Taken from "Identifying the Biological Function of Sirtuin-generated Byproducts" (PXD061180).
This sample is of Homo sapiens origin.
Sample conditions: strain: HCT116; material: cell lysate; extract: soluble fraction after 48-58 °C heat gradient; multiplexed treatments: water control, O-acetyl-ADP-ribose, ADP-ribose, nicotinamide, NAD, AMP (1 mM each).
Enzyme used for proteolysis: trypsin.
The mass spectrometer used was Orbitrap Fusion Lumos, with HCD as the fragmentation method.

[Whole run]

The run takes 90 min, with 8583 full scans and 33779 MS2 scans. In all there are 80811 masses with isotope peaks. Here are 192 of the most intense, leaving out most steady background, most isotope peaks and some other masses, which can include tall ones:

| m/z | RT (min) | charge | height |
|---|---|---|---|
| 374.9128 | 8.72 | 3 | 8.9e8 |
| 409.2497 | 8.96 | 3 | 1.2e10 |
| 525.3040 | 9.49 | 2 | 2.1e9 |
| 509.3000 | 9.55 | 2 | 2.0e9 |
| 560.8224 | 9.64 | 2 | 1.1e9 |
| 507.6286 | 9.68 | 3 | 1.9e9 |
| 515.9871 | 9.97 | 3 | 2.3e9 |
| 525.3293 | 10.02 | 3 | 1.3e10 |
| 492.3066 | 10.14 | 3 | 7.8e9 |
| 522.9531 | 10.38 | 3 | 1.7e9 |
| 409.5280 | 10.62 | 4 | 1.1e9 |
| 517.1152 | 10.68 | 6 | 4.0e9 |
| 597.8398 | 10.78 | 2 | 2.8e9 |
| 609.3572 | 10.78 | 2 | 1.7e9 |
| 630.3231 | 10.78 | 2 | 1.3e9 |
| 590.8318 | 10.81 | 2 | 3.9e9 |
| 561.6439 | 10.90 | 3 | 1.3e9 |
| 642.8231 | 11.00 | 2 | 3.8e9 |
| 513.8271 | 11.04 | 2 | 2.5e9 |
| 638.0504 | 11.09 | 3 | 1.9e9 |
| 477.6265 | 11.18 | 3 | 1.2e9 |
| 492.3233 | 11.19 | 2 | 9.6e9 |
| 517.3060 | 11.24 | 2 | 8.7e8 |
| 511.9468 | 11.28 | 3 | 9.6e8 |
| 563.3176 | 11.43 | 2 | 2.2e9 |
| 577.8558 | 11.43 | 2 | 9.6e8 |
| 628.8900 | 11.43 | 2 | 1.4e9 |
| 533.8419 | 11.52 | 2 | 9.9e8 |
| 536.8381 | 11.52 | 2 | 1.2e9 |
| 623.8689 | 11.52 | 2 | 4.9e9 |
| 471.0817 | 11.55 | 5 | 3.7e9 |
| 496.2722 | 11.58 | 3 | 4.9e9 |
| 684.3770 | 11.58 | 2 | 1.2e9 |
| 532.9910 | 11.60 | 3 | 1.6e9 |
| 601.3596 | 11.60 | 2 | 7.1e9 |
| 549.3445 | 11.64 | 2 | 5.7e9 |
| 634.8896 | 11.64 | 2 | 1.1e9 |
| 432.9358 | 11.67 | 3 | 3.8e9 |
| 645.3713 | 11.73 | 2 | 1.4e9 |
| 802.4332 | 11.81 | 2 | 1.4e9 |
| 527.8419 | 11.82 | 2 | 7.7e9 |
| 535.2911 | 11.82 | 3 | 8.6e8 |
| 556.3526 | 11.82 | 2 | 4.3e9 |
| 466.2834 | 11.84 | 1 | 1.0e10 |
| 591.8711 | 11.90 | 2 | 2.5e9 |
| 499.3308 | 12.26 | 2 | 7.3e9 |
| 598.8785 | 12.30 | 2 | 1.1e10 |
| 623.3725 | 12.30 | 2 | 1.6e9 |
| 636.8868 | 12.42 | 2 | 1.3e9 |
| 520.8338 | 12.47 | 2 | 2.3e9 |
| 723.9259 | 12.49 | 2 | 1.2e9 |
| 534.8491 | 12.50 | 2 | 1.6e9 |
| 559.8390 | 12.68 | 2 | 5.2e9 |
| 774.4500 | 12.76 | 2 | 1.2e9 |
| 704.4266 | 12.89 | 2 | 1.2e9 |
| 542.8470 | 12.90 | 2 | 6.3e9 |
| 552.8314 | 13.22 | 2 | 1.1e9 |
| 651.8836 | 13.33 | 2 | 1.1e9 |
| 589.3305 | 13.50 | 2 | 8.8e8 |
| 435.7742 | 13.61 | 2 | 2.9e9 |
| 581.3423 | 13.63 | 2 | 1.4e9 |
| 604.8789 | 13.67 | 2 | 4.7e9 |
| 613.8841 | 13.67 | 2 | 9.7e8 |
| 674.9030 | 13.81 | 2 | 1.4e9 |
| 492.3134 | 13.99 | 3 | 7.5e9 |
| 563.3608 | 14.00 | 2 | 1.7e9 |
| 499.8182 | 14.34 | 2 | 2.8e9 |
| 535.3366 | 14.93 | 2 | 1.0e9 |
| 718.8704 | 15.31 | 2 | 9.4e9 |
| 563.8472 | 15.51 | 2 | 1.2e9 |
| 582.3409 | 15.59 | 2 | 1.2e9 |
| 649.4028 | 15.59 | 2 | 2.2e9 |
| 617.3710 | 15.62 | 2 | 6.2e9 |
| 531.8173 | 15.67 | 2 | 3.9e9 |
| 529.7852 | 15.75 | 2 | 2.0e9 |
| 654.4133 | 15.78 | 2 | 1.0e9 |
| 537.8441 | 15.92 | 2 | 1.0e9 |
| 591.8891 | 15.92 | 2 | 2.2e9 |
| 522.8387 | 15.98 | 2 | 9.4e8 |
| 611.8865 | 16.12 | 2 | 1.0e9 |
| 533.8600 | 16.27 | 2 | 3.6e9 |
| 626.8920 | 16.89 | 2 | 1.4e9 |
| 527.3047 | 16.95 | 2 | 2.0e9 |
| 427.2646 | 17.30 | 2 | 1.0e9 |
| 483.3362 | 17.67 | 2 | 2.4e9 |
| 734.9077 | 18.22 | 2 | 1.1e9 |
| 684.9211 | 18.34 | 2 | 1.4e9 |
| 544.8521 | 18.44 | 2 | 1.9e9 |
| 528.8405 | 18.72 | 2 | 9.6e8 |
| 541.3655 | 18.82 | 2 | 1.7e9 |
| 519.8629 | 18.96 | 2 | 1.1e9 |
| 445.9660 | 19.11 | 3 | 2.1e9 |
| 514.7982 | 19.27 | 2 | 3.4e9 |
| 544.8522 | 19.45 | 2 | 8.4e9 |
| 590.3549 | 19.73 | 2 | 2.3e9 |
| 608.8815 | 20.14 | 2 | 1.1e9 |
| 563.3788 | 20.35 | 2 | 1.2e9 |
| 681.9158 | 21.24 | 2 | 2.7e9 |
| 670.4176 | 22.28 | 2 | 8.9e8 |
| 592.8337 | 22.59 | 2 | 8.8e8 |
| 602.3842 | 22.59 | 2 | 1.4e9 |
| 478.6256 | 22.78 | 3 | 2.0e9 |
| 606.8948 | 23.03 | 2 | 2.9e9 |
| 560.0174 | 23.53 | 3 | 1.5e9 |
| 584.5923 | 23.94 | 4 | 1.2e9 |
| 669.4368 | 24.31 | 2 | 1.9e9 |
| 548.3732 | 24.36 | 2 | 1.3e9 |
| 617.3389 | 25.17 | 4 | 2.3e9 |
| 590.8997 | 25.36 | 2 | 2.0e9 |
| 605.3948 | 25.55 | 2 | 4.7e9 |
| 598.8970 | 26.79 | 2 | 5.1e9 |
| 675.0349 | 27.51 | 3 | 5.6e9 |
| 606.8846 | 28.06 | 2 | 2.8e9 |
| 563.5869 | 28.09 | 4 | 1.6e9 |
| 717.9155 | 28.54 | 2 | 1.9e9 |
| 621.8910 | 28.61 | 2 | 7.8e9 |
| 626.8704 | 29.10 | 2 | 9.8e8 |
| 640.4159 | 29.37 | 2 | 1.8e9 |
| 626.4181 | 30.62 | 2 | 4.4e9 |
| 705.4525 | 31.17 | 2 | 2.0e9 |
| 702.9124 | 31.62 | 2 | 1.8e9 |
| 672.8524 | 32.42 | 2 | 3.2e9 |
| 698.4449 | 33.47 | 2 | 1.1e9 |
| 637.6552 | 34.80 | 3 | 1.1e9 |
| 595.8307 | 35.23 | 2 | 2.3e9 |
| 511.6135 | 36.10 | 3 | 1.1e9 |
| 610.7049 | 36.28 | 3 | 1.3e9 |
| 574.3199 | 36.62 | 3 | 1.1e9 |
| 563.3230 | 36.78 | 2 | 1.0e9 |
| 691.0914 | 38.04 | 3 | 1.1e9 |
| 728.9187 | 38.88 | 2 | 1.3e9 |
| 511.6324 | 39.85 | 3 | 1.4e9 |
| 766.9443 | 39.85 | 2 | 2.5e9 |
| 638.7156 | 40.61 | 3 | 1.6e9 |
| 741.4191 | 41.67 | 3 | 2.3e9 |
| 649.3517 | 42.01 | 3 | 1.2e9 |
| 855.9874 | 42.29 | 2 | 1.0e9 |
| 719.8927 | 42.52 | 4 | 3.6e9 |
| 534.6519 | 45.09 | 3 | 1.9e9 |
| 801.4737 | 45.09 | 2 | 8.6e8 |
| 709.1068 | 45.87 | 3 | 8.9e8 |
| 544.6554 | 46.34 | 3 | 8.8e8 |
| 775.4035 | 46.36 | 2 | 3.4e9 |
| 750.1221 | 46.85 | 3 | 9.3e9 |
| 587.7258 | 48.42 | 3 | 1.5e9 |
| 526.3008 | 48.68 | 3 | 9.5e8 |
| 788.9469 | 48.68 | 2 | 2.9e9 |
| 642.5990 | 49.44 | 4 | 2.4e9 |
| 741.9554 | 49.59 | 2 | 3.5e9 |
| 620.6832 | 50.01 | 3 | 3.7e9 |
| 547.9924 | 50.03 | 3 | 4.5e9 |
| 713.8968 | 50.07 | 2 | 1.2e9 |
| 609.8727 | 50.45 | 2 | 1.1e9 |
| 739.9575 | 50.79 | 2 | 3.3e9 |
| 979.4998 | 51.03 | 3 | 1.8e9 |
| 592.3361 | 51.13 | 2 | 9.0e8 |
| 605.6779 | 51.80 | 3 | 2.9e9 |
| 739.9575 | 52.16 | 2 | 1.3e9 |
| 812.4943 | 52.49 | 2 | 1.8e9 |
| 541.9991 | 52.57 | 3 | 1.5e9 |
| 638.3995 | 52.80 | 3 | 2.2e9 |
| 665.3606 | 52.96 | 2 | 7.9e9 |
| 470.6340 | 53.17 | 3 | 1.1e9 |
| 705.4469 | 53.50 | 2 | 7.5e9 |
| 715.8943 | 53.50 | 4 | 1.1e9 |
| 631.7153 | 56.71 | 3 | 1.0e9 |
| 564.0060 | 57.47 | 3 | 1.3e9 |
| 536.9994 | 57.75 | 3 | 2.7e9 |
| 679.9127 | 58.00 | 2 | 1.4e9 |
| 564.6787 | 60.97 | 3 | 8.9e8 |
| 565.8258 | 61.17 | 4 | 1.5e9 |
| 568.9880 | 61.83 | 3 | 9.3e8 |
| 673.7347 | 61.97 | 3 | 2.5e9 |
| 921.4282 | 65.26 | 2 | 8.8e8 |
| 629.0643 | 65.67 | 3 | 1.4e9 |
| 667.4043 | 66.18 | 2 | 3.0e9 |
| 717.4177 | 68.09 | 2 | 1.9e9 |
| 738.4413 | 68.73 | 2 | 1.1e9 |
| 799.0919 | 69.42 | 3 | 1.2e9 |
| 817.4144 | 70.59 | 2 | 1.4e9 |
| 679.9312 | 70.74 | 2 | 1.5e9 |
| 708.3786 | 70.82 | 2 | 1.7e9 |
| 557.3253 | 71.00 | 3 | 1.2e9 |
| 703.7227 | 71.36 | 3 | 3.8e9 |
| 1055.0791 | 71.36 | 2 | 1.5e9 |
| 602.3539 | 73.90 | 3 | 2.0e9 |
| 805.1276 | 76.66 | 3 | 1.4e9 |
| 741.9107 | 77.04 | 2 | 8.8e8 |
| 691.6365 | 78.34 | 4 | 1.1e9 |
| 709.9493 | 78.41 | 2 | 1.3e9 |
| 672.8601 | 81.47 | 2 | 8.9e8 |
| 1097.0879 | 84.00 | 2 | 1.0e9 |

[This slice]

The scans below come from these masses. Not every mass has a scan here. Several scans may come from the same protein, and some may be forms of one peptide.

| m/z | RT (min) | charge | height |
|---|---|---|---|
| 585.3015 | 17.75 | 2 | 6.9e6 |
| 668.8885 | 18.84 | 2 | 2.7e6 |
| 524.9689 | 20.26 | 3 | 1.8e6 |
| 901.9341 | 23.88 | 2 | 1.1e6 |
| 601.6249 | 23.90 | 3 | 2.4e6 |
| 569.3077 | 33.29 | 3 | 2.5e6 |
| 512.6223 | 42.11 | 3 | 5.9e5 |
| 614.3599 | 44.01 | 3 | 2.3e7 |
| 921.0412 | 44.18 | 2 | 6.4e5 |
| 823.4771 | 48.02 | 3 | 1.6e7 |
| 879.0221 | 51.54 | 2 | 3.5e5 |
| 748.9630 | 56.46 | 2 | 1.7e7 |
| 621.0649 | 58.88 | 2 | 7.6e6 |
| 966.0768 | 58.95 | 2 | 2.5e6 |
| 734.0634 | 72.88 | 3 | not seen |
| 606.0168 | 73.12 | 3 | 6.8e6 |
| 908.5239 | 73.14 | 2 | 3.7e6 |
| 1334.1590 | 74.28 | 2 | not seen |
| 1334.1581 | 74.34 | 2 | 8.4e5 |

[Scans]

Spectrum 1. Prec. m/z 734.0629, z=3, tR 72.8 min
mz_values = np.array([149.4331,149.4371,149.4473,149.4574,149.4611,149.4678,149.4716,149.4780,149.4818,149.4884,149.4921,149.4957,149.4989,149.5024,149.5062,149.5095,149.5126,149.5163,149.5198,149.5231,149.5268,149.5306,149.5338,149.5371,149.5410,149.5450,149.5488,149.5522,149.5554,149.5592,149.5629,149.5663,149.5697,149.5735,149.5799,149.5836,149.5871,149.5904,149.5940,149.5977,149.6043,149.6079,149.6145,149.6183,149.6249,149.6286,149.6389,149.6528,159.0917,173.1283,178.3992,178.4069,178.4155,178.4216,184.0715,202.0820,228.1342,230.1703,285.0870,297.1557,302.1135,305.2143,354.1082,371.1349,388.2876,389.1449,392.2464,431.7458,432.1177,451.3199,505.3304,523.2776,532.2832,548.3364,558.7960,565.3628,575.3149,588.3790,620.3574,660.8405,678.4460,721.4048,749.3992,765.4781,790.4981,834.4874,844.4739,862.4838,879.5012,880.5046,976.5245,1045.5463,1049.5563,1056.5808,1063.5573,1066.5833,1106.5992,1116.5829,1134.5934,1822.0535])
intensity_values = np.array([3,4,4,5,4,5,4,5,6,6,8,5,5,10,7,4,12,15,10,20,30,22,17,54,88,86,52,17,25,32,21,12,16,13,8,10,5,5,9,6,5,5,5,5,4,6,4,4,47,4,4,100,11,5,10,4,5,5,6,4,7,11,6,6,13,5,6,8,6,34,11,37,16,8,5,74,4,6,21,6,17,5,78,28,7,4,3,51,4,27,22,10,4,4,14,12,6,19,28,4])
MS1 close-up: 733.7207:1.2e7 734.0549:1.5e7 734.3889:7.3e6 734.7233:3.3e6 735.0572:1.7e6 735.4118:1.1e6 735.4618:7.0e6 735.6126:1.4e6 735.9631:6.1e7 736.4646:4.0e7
What each peak is: 451.3199 y1 | 565.3628 y2 | 678.4460 y3 | 765.4781 y4 | 880.5046 y5 | 1066.5833 y6 | 392.2464 b1 | 505.3304 b2 | 620.3574 b3 | 749.3992 b4 | 862.4838 b5 | 976.5245 b6 | 1063.5573 b7 | 1134.5934 b8 | 548.3364 y2-NH3 | 1049.5563 y6-NH3 | 660.8405 y9-H2O++ | 844.4739 b5-H2O | 1045.5463 b7-H2O | 1116.5829 b8-H2O | 721.4048 a4 | 834.4874 a5 | 1106.5992 a8 | 371.1349 internal WDS-H2O | 389.1449 internal WDS | 159.0917 immonium W | 305.2143 intact tag
Top hit: [TMTpro]-SIDELNSAWDSLNK[TMTpro] [99%]
From: Dystonin (DST, Q03001)

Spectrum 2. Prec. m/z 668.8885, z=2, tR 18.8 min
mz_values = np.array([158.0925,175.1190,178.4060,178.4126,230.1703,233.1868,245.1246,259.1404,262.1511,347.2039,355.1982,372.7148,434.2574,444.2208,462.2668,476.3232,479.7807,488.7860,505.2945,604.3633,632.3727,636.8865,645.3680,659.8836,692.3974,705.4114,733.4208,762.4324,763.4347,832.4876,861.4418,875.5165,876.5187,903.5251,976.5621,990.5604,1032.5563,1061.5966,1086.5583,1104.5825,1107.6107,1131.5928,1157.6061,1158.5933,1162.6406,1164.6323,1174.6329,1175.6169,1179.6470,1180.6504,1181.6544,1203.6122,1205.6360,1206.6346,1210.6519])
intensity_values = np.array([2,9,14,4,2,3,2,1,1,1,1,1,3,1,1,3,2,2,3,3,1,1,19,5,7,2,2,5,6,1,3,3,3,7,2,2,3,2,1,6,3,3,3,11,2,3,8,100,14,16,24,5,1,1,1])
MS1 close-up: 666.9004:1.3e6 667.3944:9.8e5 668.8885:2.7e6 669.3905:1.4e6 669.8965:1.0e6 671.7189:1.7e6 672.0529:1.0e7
What each peak is: 175.1190 y1 | 262.1511 y2 | 462.2668 y4 | 632.3727 y6 | 733.4208 y7 | 832.4876 y8 | 903.5251 y9 | 434.2574 b1 | 505.2945 b2 | 604.3633 b3 | 705.4114 b4 | 762.4324 b5 | 875.5165 b6 | 976.5621 b7 | 158.0925 y1-NH3 | 245.1246 y2-NH3 | 659.8836 prec-H2O++
Top hit: [TMTpro]-EAVTGITVSR [99%]
From: Protein FAN (NSMAF, Q92636)

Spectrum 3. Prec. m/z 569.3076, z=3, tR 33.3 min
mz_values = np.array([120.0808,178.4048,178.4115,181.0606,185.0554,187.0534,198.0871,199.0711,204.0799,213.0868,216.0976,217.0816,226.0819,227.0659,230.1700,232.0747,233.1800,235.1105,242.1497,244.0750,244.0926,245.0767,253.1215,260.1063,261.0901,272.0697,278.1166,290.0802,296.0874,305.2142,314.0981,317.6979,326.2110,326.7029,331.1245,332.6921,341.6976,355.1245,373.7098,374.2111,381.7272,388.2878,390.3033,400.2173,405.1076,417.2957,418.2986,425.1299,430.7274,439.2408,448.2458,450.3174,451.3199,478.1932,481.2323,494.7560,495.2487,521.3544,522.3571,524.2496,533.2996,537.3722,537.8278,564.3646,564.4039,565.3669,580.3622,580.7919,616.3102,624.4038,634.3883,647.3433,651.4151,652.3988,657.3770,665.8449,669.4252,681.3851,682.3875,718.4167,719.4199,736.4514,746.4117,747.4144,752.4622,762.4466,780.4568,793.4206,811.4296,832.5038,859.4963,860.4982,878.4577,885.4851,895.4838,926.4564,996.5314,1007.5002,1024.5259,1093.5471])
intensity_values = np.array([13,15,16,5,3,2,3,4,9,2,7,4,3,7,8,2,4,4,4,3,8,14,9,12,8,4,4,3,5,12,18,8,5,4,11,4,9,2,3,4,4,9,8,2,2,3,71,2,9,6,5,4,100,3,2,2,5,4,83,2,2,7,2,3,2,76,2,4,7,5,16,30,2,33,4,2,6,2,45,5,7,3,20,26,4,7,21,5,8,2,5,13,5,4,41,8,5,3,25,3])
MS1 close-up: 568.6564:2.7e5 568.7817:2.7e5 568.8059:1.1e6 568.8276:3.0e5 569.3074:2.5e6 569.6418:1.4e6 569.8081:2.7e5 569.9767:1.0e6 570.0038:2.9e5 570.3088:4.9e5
What each peak is: 451.3199 y1 | 522.3571 y2 | 682.3875 y3 | 341.6976 y3++ | 811.4296 y4 | 926.4564 y5 | 418.2986 b1 | 565.3669 b2 | 652.3988 b3 | 780.4568 b4 | 895.4838 b5 | 1024.5259 b6 | 793.4206 y4-H2O | 634.3883 b3-H2O | 762.4466 b4-H2O | 878.4577 b5-NH3 | 1007.5002 b6-NH3 | 390.3033 a1 | 537.3722 a2 | 624.4038 a3 | 752.4622 a4 | 996.5314 a6 | 198.0871 internal SQ-H2O | 204.0799 internal C[Carbamidomethyl]A-CO | 216.0976 internal SQ | 217.0816 internal DE-CO | 227.0659 internal DE-H2O | 232.0747 internal C[Carbamidomethyl]A | 244.0926 internal QD | 245.0767 internal DE | 272.0697 internal EC[Carbamidomethyl]-H2O | 290.0802 internal EC[Carbamidomethyl] | 331.1245 internal SQD | 405.1076 internal DEC[Carbamidomethyl] | 478.1932 internal FSQD | 120.0808 immonium F | 305.2142 intact tag
Top hit: [TMTpro]-LFSQDEC[Carbamidomethyl]AK[TMTpro] [99%]
From: RNA demethylase ALKBH5 (ALKBH5, Q6P6C2)

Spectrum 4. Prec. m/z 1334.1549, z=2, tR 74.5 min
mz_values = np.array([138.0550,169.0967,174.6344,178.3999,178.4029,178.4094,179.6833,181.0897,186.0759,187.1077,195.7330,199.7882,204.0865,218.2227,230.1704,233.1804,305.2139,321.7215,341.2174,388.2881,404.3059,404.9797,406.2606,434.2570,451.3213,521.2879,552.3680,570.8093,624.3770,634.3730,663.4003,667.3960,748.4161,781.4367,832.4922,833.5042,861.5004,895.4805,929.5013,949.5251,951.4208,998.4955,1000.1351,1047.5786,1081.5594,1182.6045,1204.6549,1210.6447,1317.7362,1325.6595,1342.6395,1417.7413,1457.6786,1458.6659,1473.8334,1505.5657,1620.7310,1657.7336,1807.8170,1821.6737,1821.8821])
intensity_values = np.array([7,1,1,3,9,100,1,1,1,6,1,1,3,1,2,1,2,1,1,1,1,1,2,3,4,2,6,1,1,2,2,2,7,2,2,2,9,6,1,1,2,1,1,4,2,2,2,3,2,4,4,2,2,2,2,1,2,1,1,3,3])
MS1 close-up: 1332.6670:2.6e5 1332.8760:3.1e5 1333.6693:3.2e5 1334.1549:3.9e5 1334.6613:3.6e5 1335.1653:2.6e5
What each peak is: 451.3213 y1 | 552.3680 y2 | 667.3960 y3 | 781.4367 y4 | 895.4805 y5 | 1081.5594 y6 | 1182.6045 y7 | 1342.6395 y8 | 1620.7310 y10 | 434.2570 b1 | 521.2879 b2 | 634.3730 b3 | 748.4161 b4 | 861.5004 b5 | 1047.5786 b6 | 1210.6447 b7 | 1325.6595 b8 | 406.2606 a1 | 833.5042 a5 | 341.2174 internal LNL | 305.2139 intact tag
Top hit: [TMTpro]-ESLNLWYDC[Carbamidomethyl]TWNNDTK[TMTpro] [99%]
From: Epithelial membrane protein 3 (EMP3, P54852)

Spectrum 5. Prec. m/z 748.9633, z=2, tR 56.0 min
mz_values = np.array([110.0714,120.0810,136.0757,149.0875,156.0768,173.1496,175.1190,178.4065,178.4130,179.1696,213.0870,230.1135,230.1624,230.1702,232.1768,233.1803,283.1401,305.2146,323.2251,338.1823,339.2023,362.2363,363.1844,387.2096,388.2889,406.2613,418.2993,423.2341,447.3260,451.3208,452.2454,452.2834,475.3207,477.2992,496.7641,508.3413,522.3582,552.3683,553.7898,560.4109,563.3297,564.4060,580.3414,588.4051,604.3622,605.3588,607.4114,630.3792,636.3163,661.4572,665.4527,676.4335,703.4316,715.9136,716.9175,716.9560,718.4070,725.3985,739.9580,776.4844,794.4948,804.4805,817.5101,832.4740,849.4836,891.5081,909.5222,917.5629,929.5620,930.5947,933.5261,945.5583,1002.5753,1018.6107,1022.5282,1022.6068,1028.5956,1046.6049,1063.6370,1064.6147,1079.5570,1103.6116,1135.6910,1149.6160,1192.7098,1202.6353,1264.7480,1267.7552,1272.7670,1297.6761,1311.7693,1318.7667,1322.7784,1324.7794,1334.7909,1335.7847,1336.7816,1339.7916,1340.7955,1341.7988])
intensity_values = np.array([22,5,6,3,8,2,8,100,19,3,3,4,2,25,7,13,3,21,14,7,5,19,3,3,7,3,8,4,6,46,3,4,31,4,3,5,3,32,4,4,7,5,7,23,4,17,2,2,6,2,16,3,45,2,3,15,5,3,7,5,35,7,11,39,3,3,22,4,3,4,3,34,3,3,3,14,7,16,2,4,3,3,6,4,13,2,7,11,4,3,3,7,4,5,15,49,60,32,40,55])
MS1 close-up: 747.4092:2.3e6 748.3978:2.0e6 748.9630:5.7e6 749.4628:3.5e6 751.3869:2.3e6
What each peak is: 451.3208 y1 | 552.3683 y2 | 665.4527 y3 | 794.4948 y4 | 909.5222 y5 | 1022.6068 y6 | 1135.6910 y7 | 362.2363 b1 | 475.3207 b2 | 588.4051 b3 | 703.4316 b4 | 832.4740 b5 | 945.5583 b6 | 1046.6049 b7 | 776.4844 y4-H2O | 891.5081 y5-H2O | 1028.5956 b7-H2O | 447.3260 a2 | 560.4109 a3 | 804.4805 a5 | 917.5629 a6 | 1018.6107 a7 | 739.9580 prec-H2O++ | 305.2146 intact tag
Top hit: [TMTpro]-GLIDEITK[TMTpro] [99%]
From: N-myc-interactor (NMI, Q13287)

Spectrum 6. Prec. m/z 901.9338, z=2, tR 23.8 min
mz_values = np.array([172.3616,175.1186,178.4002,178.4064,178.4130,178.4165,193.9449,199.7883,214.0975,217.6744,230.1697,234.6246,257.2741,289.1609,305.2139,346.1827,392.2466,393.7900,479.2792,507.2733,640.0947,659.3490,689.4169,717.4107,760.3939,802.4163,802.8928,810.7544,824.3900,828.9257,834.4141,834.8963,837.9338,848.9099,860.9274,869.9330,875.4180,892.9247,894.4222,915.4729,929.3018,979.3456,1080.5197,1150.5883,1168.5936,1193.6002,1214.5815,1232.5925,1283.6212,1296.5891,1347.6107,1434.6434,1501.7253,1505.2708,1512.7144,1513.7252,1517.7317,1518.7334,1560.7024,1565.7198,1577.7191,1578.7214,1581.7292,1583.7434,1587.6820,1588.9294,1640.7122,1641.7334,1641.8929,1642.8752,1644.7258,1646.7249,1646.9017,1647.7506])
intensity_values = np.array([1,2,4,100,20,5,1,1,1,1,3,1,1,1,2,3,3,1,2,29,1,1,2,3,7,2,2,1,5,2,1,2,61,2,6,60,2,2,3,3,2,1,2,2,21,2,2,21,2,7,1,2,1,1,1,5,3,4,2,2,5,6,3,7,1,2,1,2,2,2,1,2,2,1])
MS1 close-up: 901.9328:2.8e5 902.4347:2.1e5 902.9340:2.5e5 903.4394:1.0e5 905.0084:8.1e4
What each peak is: 175.1186 y1 | 289.1609 y2 | 824.3900 y7 | 1296.5891 y11 | 392.2466 b1 | 507.2733 b2 | 717.4107 b4 | 1080.5197 b7 | 1193.6002 b8 | 659.3490 y6-CH4SO | 760.3939 y7-CH4SO | 875.4180 y8-CH4SO | 1232.5925 y11-CH4SO | 1347.6107 y12-CH4SO | 915.4729 b6-CH4SO | 479.2792 a2 | 689.4169 a4 | 869.9330 prec-CH4SO++ | 892.9247 prec-H2O++ | 305.2139 intact tag
Top hit: [TMTpro]-SDPLM[Oxidation]DTLSSM[Oxidation]NR [90%]
From: Putative E3 ubiquitin-protein ligase UBR7 (UBR7, Q8N806)

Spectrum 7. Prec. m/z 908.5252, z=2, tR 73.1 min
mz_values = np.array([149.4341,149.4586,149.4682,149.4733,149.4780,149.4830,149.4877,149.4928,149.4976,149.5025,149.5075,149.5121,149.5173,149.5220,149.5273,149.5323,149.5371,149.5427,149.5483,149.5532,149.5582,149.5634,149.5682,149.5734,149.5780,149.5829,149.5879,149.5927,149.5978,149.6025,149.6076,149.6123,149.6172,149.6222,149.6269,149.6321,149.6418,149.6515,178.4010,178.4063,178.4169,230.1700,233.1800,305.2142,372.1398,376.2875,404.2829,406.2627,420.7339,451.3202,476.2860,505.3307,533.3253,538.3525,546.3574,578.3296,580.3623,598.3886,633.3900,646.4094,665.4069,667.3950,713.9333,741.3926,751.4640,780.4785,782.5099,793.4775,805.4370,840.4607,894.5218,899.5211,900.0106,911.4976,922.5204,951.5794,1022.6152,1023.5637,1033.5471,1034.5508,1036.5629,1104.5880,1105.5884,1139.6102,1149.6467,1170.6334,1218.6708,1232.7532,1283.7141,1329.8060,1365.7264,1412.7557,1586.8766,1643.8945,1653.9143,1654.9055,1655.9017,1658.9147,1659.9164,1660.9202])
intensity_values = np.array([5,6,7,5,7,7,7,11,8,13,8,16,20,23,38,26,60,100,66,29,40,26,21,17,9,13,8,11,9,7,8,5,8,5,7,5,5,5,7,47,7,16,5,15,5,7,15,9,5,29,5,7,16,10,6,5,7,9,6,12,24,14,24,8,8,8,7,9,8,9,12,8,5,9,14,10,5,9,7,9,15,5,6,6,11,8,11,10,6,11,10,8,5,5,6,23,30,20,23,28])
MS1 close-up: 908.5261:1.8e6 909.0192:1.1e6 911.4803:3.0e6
What each peak is: 451.3202 y1 | 580.3623 y2 | 667.3950 y3 | 780.4785 y4 | 894.5218 y5 | 1023.5637 y6 | 1170.6334 y7 | 1283.7141 y8 | 1412.7557 y9 | 404.2829 b1 | 533.3253 b2 | 646.4094 b3 | 793.4775 b4 | 922.5204 b5 | 1036.5629 b6 | 1149.6467 b7 | 1365.7264 b9 | 1218.6708 b8-H2O | 376.2875 a1 | 505.3307 a2 | 899.5211 prec-H2O++ | 900.0106 prec-NH3++ | 305.2142 intact tag
Top hit: [TMTpro]-VELFENLSEK[TMTpro] [99%]
From: Dystonin (DST, Q03001)

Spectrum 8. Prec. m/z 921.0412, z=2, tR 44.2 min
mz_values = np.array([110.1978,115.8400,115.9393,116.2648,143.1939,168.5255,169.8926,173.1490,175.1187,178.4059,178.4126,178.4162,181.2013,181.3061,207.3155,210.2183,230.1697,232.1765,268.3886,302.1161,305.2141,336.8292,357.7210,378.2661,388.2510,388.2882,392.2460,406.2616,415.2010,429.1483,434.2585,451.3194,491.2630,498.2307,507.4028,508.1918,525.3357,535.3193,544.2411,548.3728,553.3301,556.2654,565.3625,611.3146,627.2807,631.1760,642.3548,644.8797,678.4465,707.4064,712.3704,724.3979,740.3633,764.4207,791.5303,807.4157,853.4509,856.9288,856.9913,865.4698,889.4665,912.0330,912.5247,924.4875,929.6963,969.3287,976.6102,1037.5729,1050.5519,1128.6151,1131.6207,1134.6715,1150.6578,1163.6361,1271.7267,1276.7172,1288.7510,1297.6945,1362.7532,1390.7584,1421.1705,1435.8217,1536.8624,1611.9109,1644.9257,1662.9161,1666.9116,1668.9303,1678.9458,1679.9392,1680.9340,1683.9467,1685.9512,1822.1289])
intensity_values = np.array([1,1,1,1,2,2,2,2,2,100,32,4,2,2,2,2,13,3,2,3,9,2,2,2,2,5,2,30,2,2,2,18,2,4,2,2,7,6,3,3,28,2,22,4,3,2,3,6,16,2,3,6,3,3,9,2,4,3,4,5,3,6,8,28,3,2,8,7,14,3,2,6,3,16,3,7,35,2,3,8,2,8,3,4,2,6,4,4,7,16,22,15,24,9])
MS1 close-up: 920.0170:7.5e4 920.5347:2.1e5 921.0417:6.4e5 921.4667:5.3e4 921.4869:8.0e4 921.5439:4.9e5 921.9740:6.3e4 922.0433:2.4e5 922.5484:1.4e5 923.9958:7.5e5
What each peak is: 451.3194 y1 | 565.3625 y2 | 678.4465 y3 | 791.5303 y4 | 976.6102 y6 | 1134.6715 y8 | 1288.7510 y10 | 644.8797 y10++ | 1435.8217 y11 | 406.2616 b1 | 553.3301 b2 | 707.4064 b4 | 764.4207 b5 | 865.4698 b6 | 1050.5519 b8 | 1163.6361 b9 | 1276.7172 b10 | 1390.7584 b11 | 1271.7267 y10-NH3 | 535.3193 b2-H2O | 378.2661 a1 | 525.3357 a2 | 912.0330 prec-H2O++ | 912.5247 prec-NH3++ | 498.2307 internal PGGTGQ | 305.2141 intact tag
Top hit: [TMTpro]-TFPGGTGQIINK[TMTpro] [99%]
From: Polypeptide N-acetylgalactosaminyltransferase 1 (GALNT1, Q10472)

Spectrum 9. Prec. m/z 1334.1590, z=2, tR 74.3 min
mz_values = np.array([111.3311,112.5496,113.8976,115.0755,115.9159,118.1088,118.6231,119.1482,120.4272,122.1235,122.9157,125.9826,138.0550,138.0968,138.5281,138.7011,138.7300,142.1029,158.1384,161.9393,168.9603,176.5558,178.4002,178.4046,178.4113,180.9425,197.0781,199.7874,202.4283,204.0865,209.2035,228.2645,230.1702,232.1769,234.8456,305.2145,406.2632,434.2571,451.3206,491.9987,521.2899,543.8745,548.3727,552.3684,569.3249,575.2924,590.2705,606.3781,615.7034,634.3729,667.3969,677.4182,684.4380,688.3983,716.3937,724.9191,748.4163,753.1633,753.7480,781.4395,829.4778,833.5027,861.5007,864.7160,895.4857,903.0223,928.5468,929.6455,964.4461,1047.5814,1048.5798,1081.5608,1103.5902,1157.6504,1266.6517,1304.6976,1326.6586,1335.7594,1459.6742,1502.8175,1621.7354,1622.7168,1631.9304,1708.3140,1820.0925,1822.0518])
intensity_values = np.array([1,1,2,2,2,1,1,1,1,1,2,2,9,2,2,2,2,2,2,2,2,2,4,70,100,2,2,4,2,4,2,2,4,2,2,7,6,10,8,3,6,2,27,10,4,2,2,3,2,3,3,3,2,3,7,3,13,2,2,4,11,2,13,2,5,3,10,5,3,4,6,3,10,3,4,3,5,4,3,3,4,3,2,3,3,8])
The same precursor as scan 4 and at about the same time. Recurring here: that scan's b5, b6, y1, y2, y3, y4, y5 and y6.
What each peak is: 451.3206 y1 | 552.3684 y2 | 667.3969 y3 | 781.4395 y4 | 895.4857 y5 | 1081.5608 y6 | 434.2571 b1 | 521.2899 b2 | 634.3729 b3 | 748.4163 b4 | 861.5007 b5 | 1047.5814 b6 | 406.2632 a1 | 606.3781 a3 | 833.5027 a5 | 305.2145 intact tag
Top hit: [TMTpro]-ESLNLWYDC[Carbamidomethyl]TWNNDTK[TMTpro] [99%]
From: Epithelial membrane protein 3 (EMP3, P54852)

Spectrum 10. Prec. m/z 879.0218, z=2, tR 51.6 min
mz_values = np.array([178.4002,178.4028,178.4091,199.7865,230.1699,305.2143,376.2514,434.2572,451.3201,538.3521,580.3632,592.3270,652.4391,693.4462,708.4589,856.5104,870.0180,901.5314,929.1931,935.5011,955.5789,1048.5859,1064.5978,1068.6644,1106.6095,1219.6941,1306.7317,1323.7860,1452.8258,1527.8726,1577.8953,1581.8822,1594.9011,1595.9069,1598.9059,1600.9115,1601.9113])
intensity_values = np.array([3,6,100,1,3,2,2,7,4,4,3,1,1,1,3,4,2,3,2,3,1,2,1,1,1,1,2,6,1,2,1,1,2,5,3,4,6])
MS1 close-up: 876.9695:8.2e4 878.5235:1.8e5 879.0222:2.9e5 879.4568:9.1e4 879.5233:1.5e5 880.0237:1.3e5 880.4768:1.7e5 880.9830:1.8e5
What each peak is: 451.3201 y1 | 580.3632 y2 | 693.4462 y3 | 856.5104 y4 | 955.5789 y5 | 1068.6644 y6 | 1323.7860 y9 | 434.2572 b1 | 901.5314 b6 | 1064.5978 b7 | 1306.7317 b9 | 870.0180 prec-H2O++ | 305.2143 intact tag
Top hit: [TMTpro]-EPGTLVYIEK[TMTpro] [99%]
From: Sickle tail protein homolog (KIAA1217, Q5T5P2)

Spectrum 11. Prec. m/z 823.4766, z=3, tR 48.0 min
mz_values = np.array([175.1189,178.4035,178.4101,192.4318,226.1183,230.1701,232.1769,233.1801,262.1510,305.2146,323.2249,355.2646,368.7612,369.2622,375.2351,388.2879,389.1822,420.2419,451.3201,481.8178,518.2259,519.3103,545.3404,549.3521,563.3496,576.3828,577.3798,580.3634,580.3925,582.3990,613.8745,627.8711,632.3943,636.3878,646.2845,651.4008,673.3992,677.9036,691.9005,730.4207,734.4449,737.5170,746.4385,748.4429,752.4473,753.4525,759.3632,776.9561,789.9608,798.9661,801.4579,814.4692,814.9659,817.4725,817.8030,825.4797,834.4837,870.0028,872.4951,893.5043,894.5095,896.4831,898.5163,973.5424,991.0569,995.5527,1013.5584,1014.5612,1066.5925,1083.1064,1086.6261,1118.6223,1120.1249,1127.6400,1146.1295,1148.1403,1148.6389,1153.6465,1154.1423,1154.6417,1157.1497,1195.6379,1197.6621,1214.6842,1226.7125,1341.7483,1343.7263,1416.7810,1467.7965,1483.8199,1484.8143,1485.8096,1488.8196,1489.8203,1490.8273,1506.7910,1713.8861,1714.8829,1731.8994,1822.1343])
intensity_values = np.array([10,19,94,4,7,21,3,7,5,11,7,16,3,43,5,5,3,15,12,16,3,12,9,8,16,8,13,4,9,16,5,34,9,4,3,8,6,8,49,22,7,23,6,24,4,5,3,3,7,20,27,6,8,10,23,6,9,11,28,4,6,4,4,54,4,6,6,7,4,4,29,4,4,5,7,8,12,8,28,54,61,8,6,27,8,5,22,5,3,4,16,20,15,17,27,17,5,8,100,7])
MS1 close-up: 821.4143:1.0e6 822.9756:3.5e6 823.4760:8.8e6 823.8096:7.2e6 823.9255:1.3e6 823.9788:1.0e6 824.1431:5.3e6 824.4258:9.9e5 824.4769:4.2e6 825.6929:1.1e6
What each peak is: 175.1189 y1 | 262.1510 y2 | 375.2351 y3 | 545.3404 y5 | 673.3992 y6 | 730.4207 y7 | 801.4579 y8 | 872.4951 y9 | 973.5424 y10 | 1086.6261 y11 | 1214.6842 y12 | 1343.7263 y13 | 1506.7910 y14 | 1731.8994 y16 | 737.5170 b1 | 369.2622 b1++ | 481.8178 b3++ | 563.3496 b4++ | 627.8711 b5++ | 691.9005 b6++ | 748.4429 b7++ | 798.9661 b8++ | 834.4837 b9++ | 870.0028 b10++ | 898.5163 b11++ | 991.0569 b13++ | 1197.6621 y12-NH3 | 1713.8861 y16-H2O | 1714.8829 y16-NH3 | 789.9608 b8-H2O++ | 825.4797 b9-H2O++ | 817.4725 prec-H2O+++ | 817.8030 prec-NH3+++ | 226.1183 internal PQ | 389.1822 internal PQY | 518.2259 internal PQYE | 646.2845 internal PQYEQ | 759.3632 internal PQYEQL | 305.2146 intact tag
Top hit: [TMTpro]-K[TMTpro]PQYEQLTAAGQGILSR [99%]
From: Dystonin (DST, Q03001)

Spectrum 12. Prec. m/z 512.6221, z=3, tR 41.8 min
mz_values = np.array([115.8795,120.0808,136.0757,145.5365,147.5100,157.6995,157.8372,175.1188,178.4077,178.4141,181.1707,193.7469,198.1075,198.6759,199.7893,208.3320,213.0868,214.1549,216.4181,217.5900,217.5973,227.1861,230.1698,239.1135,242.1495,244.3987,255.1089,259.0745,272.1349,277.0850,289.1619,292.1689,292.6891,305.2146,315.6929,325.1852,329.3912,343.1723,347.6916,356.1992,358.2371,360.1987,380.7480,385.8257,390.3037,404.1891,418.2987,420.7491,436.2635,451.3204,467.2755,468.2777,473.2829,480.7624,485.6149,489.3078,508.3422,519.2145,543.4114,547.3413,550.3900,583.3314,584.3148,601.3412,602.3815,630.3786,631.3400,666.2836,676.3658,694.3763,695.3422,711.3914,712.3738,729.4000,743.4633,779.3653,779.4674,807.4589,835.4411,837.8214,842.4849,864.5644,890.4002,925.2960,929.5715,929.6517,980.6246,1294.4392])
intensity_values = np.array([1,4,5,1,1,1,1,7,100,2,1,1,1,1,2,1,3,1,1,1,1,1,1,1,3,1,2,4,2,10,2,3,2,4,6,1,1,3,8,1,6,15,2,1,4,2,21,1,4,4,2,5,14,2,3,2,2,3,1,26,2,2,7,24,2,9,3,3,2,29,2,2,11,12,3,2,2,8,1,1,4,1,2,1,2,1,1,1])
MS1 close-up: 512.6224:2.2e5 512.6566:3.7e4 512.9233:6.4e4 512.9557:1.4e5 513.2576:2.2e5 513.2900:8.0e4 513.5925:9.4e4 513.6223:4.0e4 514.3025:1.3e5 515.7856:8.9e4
What each peak is: 175.1188 y1 | 289.1619 y2 | 360.1987 y3 | 473.2829 y4 | 601.3412 y5 | 729.4000 y6 | 842.4849 y7 | 418.2987 b1 | 547.3413 b2 | 694.3763 b3 | 807.4589 b4 | 272.1349 y2-NH3 | 343.1723 y3-NH3 | 584.3148 y5-NH3 | 712.3738 y6-NH3 | 630.3786 b3-CH4SO | 676.3658 b3-H2O | 743.4633 b4-CH4SO | 390.3037 a1 | 779.4674 a4 | 214.1549 internal LQ-CO | 242.1495 internal LQ | 259.0745 internal EM[Oxidation]-H2O | 277.0850 internal EM[Oxidation] | 305.2146 intact tag
Top hit: [TMTpro]-LEM[Oxidation]LQQIANR [99%]
From: Dystonin (DST, Q03001)

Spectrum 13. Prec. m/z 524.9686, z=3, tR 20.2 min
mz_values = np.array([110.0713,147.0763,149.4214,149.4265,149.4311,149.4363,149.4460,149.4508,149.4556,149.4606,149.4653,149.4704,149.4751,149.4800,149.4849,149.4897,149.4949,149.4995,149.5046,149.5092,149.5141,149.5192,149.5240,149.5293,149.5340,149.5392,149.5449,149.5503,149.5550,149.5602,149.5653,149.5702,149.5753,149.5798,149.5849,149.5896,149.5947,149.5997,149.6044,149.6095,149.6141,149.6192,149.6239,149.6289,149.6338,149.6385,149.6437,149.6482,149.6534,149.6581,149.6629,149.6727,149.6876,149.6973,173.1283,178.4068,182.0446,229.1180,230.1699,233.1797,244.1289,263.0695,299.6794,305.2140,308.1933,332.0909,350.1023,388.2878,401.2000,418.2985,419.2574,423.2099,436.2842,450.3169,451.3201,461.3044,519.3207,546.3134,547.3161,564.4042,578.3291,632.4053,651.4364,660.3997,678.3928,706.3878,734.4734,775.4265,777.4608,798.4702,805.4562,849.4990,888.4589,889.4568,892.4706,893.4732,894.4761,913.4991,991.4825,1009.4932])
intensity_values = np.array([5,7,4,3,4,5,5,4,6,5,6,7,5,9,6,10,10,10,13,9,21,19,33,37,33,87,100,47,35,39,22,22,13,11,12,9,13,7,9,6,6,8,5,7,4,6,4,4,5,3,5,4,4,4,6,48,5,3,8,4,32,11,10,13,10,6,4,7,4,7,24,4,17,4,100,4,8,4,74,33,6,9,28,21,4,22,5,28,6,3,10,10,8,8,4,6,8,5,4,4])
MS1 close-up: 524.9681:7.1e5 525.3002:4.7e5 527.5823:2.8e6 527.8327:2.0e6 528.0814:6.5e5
What each peak is: 451.3201 y1 | 564.4042 y2 | 651.4364 y3 | 798.4702 y4 | 913.4991 y5 | 419.2574 b1 | 547.3161 b2 | 660.3997 b3 | 775.4265 b4 | 1009.4932 b6 | 734.4734 y4-CH4SO | 849.4990 y5-CH4SO | 991.4825 b6-H2O | 519.3207 a2 | 632.4053 a3 | 332.0909 internal DM[Oxidation]S-H2O | 350.1023 internal DM[Oxidation]S | 305.2140 intact tag
Top hit: [TMTpro]-NQIDM[Oxidation]SLK[TMTpro] [99%]
From: Glomulin (GLMN, Q92990)

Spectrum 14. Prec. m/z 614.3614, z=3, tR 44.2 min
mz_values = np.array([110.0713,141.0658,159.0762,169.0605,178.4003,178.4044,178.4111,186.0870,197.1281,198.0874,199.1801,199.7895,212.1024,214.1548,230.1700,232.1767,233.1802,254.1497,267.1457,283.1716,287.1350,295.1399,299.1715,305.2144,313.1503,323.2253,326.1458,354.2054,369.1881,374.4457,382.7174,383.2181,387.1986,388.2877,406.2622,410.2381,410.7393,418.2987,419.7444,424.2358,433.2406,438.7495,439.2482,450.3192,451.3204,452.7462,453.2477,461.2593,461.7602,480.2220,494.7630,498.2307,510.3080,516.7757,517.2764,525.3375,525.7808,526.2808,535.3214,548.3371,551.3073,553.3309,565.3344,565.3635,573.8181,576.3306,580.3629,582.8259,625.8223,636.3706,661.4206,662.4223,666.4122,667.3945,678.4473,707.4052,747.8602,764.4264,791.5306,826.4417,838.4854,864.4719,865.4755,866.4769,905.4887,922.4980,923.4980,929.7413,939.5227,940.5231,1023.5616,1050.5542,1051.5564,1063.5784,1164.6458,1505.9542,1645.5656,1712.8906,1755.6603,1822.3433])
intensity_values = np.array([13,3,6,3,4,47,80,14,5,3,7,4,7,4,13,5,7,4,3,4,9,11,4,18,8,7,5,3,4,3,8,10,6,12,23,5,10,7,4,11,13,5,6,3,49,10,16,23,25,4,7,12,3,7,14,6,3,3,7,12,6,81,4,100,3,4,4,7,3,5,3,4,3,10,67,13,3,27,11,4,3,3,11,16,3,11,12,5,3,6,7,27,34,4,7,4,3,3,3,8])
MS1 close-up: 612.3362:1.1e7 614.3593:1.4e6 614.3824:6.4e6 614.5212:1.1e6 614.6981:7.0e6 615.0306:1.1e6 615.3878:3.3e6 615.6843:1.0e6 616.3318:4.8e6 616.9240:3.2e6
Same neutral mass as scan 8, in a different charge state and at about the same time. Recurring here: scan 8's b4, b5, b6, b8, y1, y2, y3 and y4.
What each peak is: 451.3204 y1 | 565.3635 y2 | 678.4473 y3 | 791.5306 y4 | 406.2622 b1 | 553.3309 b2 | 707.4052 b4 | 764.4264 b5 | 865.4755 b6 | 922.4980 b7 | 1050.5542 b8 | 548.3371 y2-NH3 | 661.4206 y3-NH3 | 636.3706 y10-NH3++ | 535.3214 b2-H2O | 525.3375 a2 | 212.1024 internal PGG | 287.1350 internal TGQ | 299.1715 internal GQI | 313.1503 internal PGGT | 498.2307 internal PGGTGQ | 305.2144 intact tag | 923.4980 b7 13C | 1051.5564 b8 13C
Top hit: [TMTpro]-TFPGGTGQIINK[TMTpro] [99%]
From: Polypeptide N-acetylgalactosaminyltransferase 1 (GALNT1, Q10472)

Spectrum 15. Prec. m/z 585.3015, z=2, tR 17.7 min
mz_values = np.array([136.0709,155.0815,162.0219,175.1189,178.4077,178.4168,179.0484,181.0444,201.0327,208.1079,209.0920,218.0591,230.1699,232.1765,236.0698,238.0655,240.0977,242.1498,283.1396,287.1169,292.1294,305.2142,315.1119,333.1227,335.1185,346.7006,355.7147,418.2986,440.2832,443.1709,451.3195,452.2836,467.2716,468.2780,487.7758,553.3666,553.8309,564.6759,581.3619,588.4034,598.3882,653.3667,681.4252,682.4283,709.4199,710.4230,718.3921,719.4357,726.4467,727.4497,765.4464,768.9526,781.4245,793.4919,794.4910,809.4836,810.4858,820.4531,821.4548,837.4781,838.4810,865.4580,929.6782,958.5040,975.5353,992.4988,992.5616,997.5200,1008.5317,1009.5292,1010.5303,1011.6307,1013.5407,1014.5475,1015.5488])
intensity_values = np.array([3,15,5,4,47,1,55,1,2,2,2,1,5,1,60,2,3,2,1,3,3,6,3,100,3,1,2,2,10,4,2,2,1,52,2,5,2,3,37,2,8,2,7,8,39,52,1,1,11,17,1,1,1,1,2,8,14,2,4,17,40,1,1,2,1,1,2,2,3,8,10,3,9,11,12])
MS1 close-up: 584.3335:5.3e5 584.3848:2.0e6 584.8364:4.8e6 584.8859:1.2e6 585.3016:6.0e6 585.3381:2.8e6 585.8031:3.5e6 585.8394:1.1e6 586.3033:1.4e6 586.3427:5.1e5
What each peak is: 179.0484 y1 | 236.0698 y2 | 333.1227 y3 | 468.2780 b1 | 581.3619 b2 | 709.4199 b3 | 837.4781 b4 | 218.0591 y2-H2O | 315.1119 y3-H2O | 443.1709 y4-H2O | 820.4531 b4-NH3 | 440.2832 a1 | 553.3666 a2 | 681.4252 a3 | 809.4836 a4 | 155.0815 internal PG | 242.1498 internal LQ | 283.1396 internal QPG | 305.2142 intact tag
Top hit: [TMTpro]-YLQQPGC[Carbamidomethyl] [98%]
From: Glycerol-3-phosphate phosphatase (PGP, A6NDG6)

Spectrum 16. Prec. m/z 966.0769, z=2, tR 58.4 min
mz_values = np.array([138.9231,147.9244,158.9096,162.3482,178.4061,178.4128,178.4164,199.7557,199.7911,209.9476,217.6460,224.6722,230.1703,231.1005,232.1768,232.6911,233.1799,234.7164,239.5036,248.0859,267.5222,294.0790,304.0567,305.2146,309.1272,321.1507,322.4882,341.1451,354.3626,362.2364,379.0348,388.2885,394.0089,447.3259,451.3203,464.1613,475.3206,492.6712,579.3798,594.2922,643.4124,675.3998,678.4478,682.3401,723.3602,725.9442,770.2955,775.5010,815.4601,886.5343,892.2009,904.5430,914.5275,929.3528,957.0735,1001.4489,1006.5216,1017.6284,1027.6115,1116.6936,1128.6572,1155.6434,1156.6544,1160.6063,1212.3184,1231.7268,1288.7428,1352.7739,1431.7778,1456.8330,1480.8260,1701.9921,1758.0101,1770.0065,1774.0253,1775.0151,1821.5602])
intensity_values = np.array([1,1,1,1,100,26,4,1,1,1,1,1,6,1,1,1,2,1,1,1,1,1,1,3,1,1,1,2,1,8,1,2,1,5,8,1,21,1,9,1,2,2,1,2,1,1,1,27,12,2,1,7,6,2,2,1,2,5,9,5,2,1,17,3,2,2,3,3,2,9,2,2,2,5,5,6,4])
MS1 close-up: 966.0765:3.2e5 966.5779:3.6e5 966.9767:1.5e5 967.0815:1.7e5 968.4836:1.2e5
What each peak is: 451.3203 y1 | 579.3798 y2 | 678.4478 y3 | 775.5010 y4 | 904.5430 y5 | 1017.6284 y6 | 1116.6936 y7 | 1231.7268 y8 | 1288.7428 y9 | 1456.8330 y11 | 362.2364 b1 | 475.3206 b2 | 643.4124 b4 | 815.4601 b6 | 914.5275 b7 | 1027.6115 b8 | 1156.6544 b9 | 1352.7739 b11 | 1480.8260 b12 | 886.5343 y5-H2O | 447.3259 a2 | 1128.6572 a9 | 957.0735 prec-H2O++ | 341.1451 internal PAGD | 305.2146 intact tag
Top hit: [TMTpro]-GLPAGDVLEPVQK[TMTpro] [99%]
From: Polypeptide N-acetylgalactosaminyltransferase 1 (GALNT1, Q10472)

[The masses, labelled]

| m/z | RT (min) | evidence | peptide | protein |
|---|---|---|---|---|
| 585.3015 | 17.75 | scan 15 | [TMTpro]-YLQQPGC[Carbamidomethyl] | PGP |
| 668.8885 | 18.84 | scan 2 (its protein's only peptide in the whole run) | [TMTpro]-EAVTGITVSR | NSMAF (rests on one peptide) |
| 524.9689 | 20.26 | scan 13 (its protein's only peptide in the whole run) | [TMTpro]-NQIDM[Oxidation]SLK[TMTpro] | GLMN (rests on one peptide) |
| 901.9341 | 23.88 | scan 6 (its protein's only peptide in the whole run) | [TMTpro]-SDPLM[Oxidation]DTLSSM[Oxidation]NR | UBR7 (rests on one peptide) |
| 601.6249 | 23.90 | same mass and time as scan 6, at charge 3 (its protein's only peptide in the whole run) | [TMTpro]-SDPLM[Oxidation]DTLSSM[Oxidation]NR | UBR7 (rests on one peptide) |
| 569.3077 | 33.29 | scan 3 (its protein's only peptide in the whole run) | [TMTpro]-LFSQDEC[Carbamidomethyl]AK[TMTpro] | ALKBH5 (rests on one peptide) |
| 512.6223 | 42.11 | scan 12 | [TMTpro]-LEM[Oxidation]LQQIANR | DST |
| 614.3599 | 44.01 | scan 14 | [TMTpro]-TFPGGTGQIINK[TMTpro] | GALNT1 |
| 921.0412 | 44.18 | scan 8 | [TMTpro]-TFPGGTGQIINK[TMTpro] | GALNT1 |
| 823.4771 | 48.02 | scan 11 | [TMTpro]-K[TMTpro]PQYEQLTAAGQGILSR | DST |
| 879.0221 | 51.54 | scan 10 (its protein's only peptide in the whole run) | [TMTpro]-EPGTLVYIEK[TMTpro] | KIAA1217 (rests on one peptide) |
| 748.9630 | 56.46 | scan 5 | [TMTpro]-GLIDEITK[TMTpro] | NMI |
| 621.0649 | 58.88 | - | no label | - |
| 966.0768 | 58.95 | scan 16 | [TMTpro]-GLPAGDVLEPVQK[TMTpro] | GALNT1 |
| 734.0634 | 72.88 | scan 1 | [TMTpro]-SIDELNSAWDSLNK[TMTpro] | DST |
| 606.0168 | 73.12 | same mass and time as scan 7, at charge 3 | [TMTpro]-VELFENLSEK[TMTpro] | DST |
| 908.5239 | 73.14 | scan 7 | [TMTpro]-VELFENLSEK[TMTpro] | DST |
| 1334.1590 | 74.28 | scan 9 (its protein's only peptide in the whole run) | [TMTpro]-ESLNLWYDC[Carbamidomethyl]TWNNDTK[TMTpro] | EMP3 (rests on one peptide) |
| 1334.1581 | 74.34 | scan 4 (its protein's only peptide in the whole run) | [TMTpro]-ESLNLWYDC[Carbamidomethyl]TWNNDTK[TMTpro] | EMP3 (rests on one peptide) |

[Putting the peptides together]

- Scans 1, 7, 11 and 12: 4 peptides of Dystonin (DST, Q03001). These scans cover residues 383-392, 4268-4277, 4679-4695 and 6240-6253 of its 7570 residues.
- Scans 8, 14 and 16: 2 peptides of Polypeptide N-acetylgalactosaminyltransferase 1 (GALNT1, Q10472). These scans cover residues 41-53 and 353-364 of its 559 residues.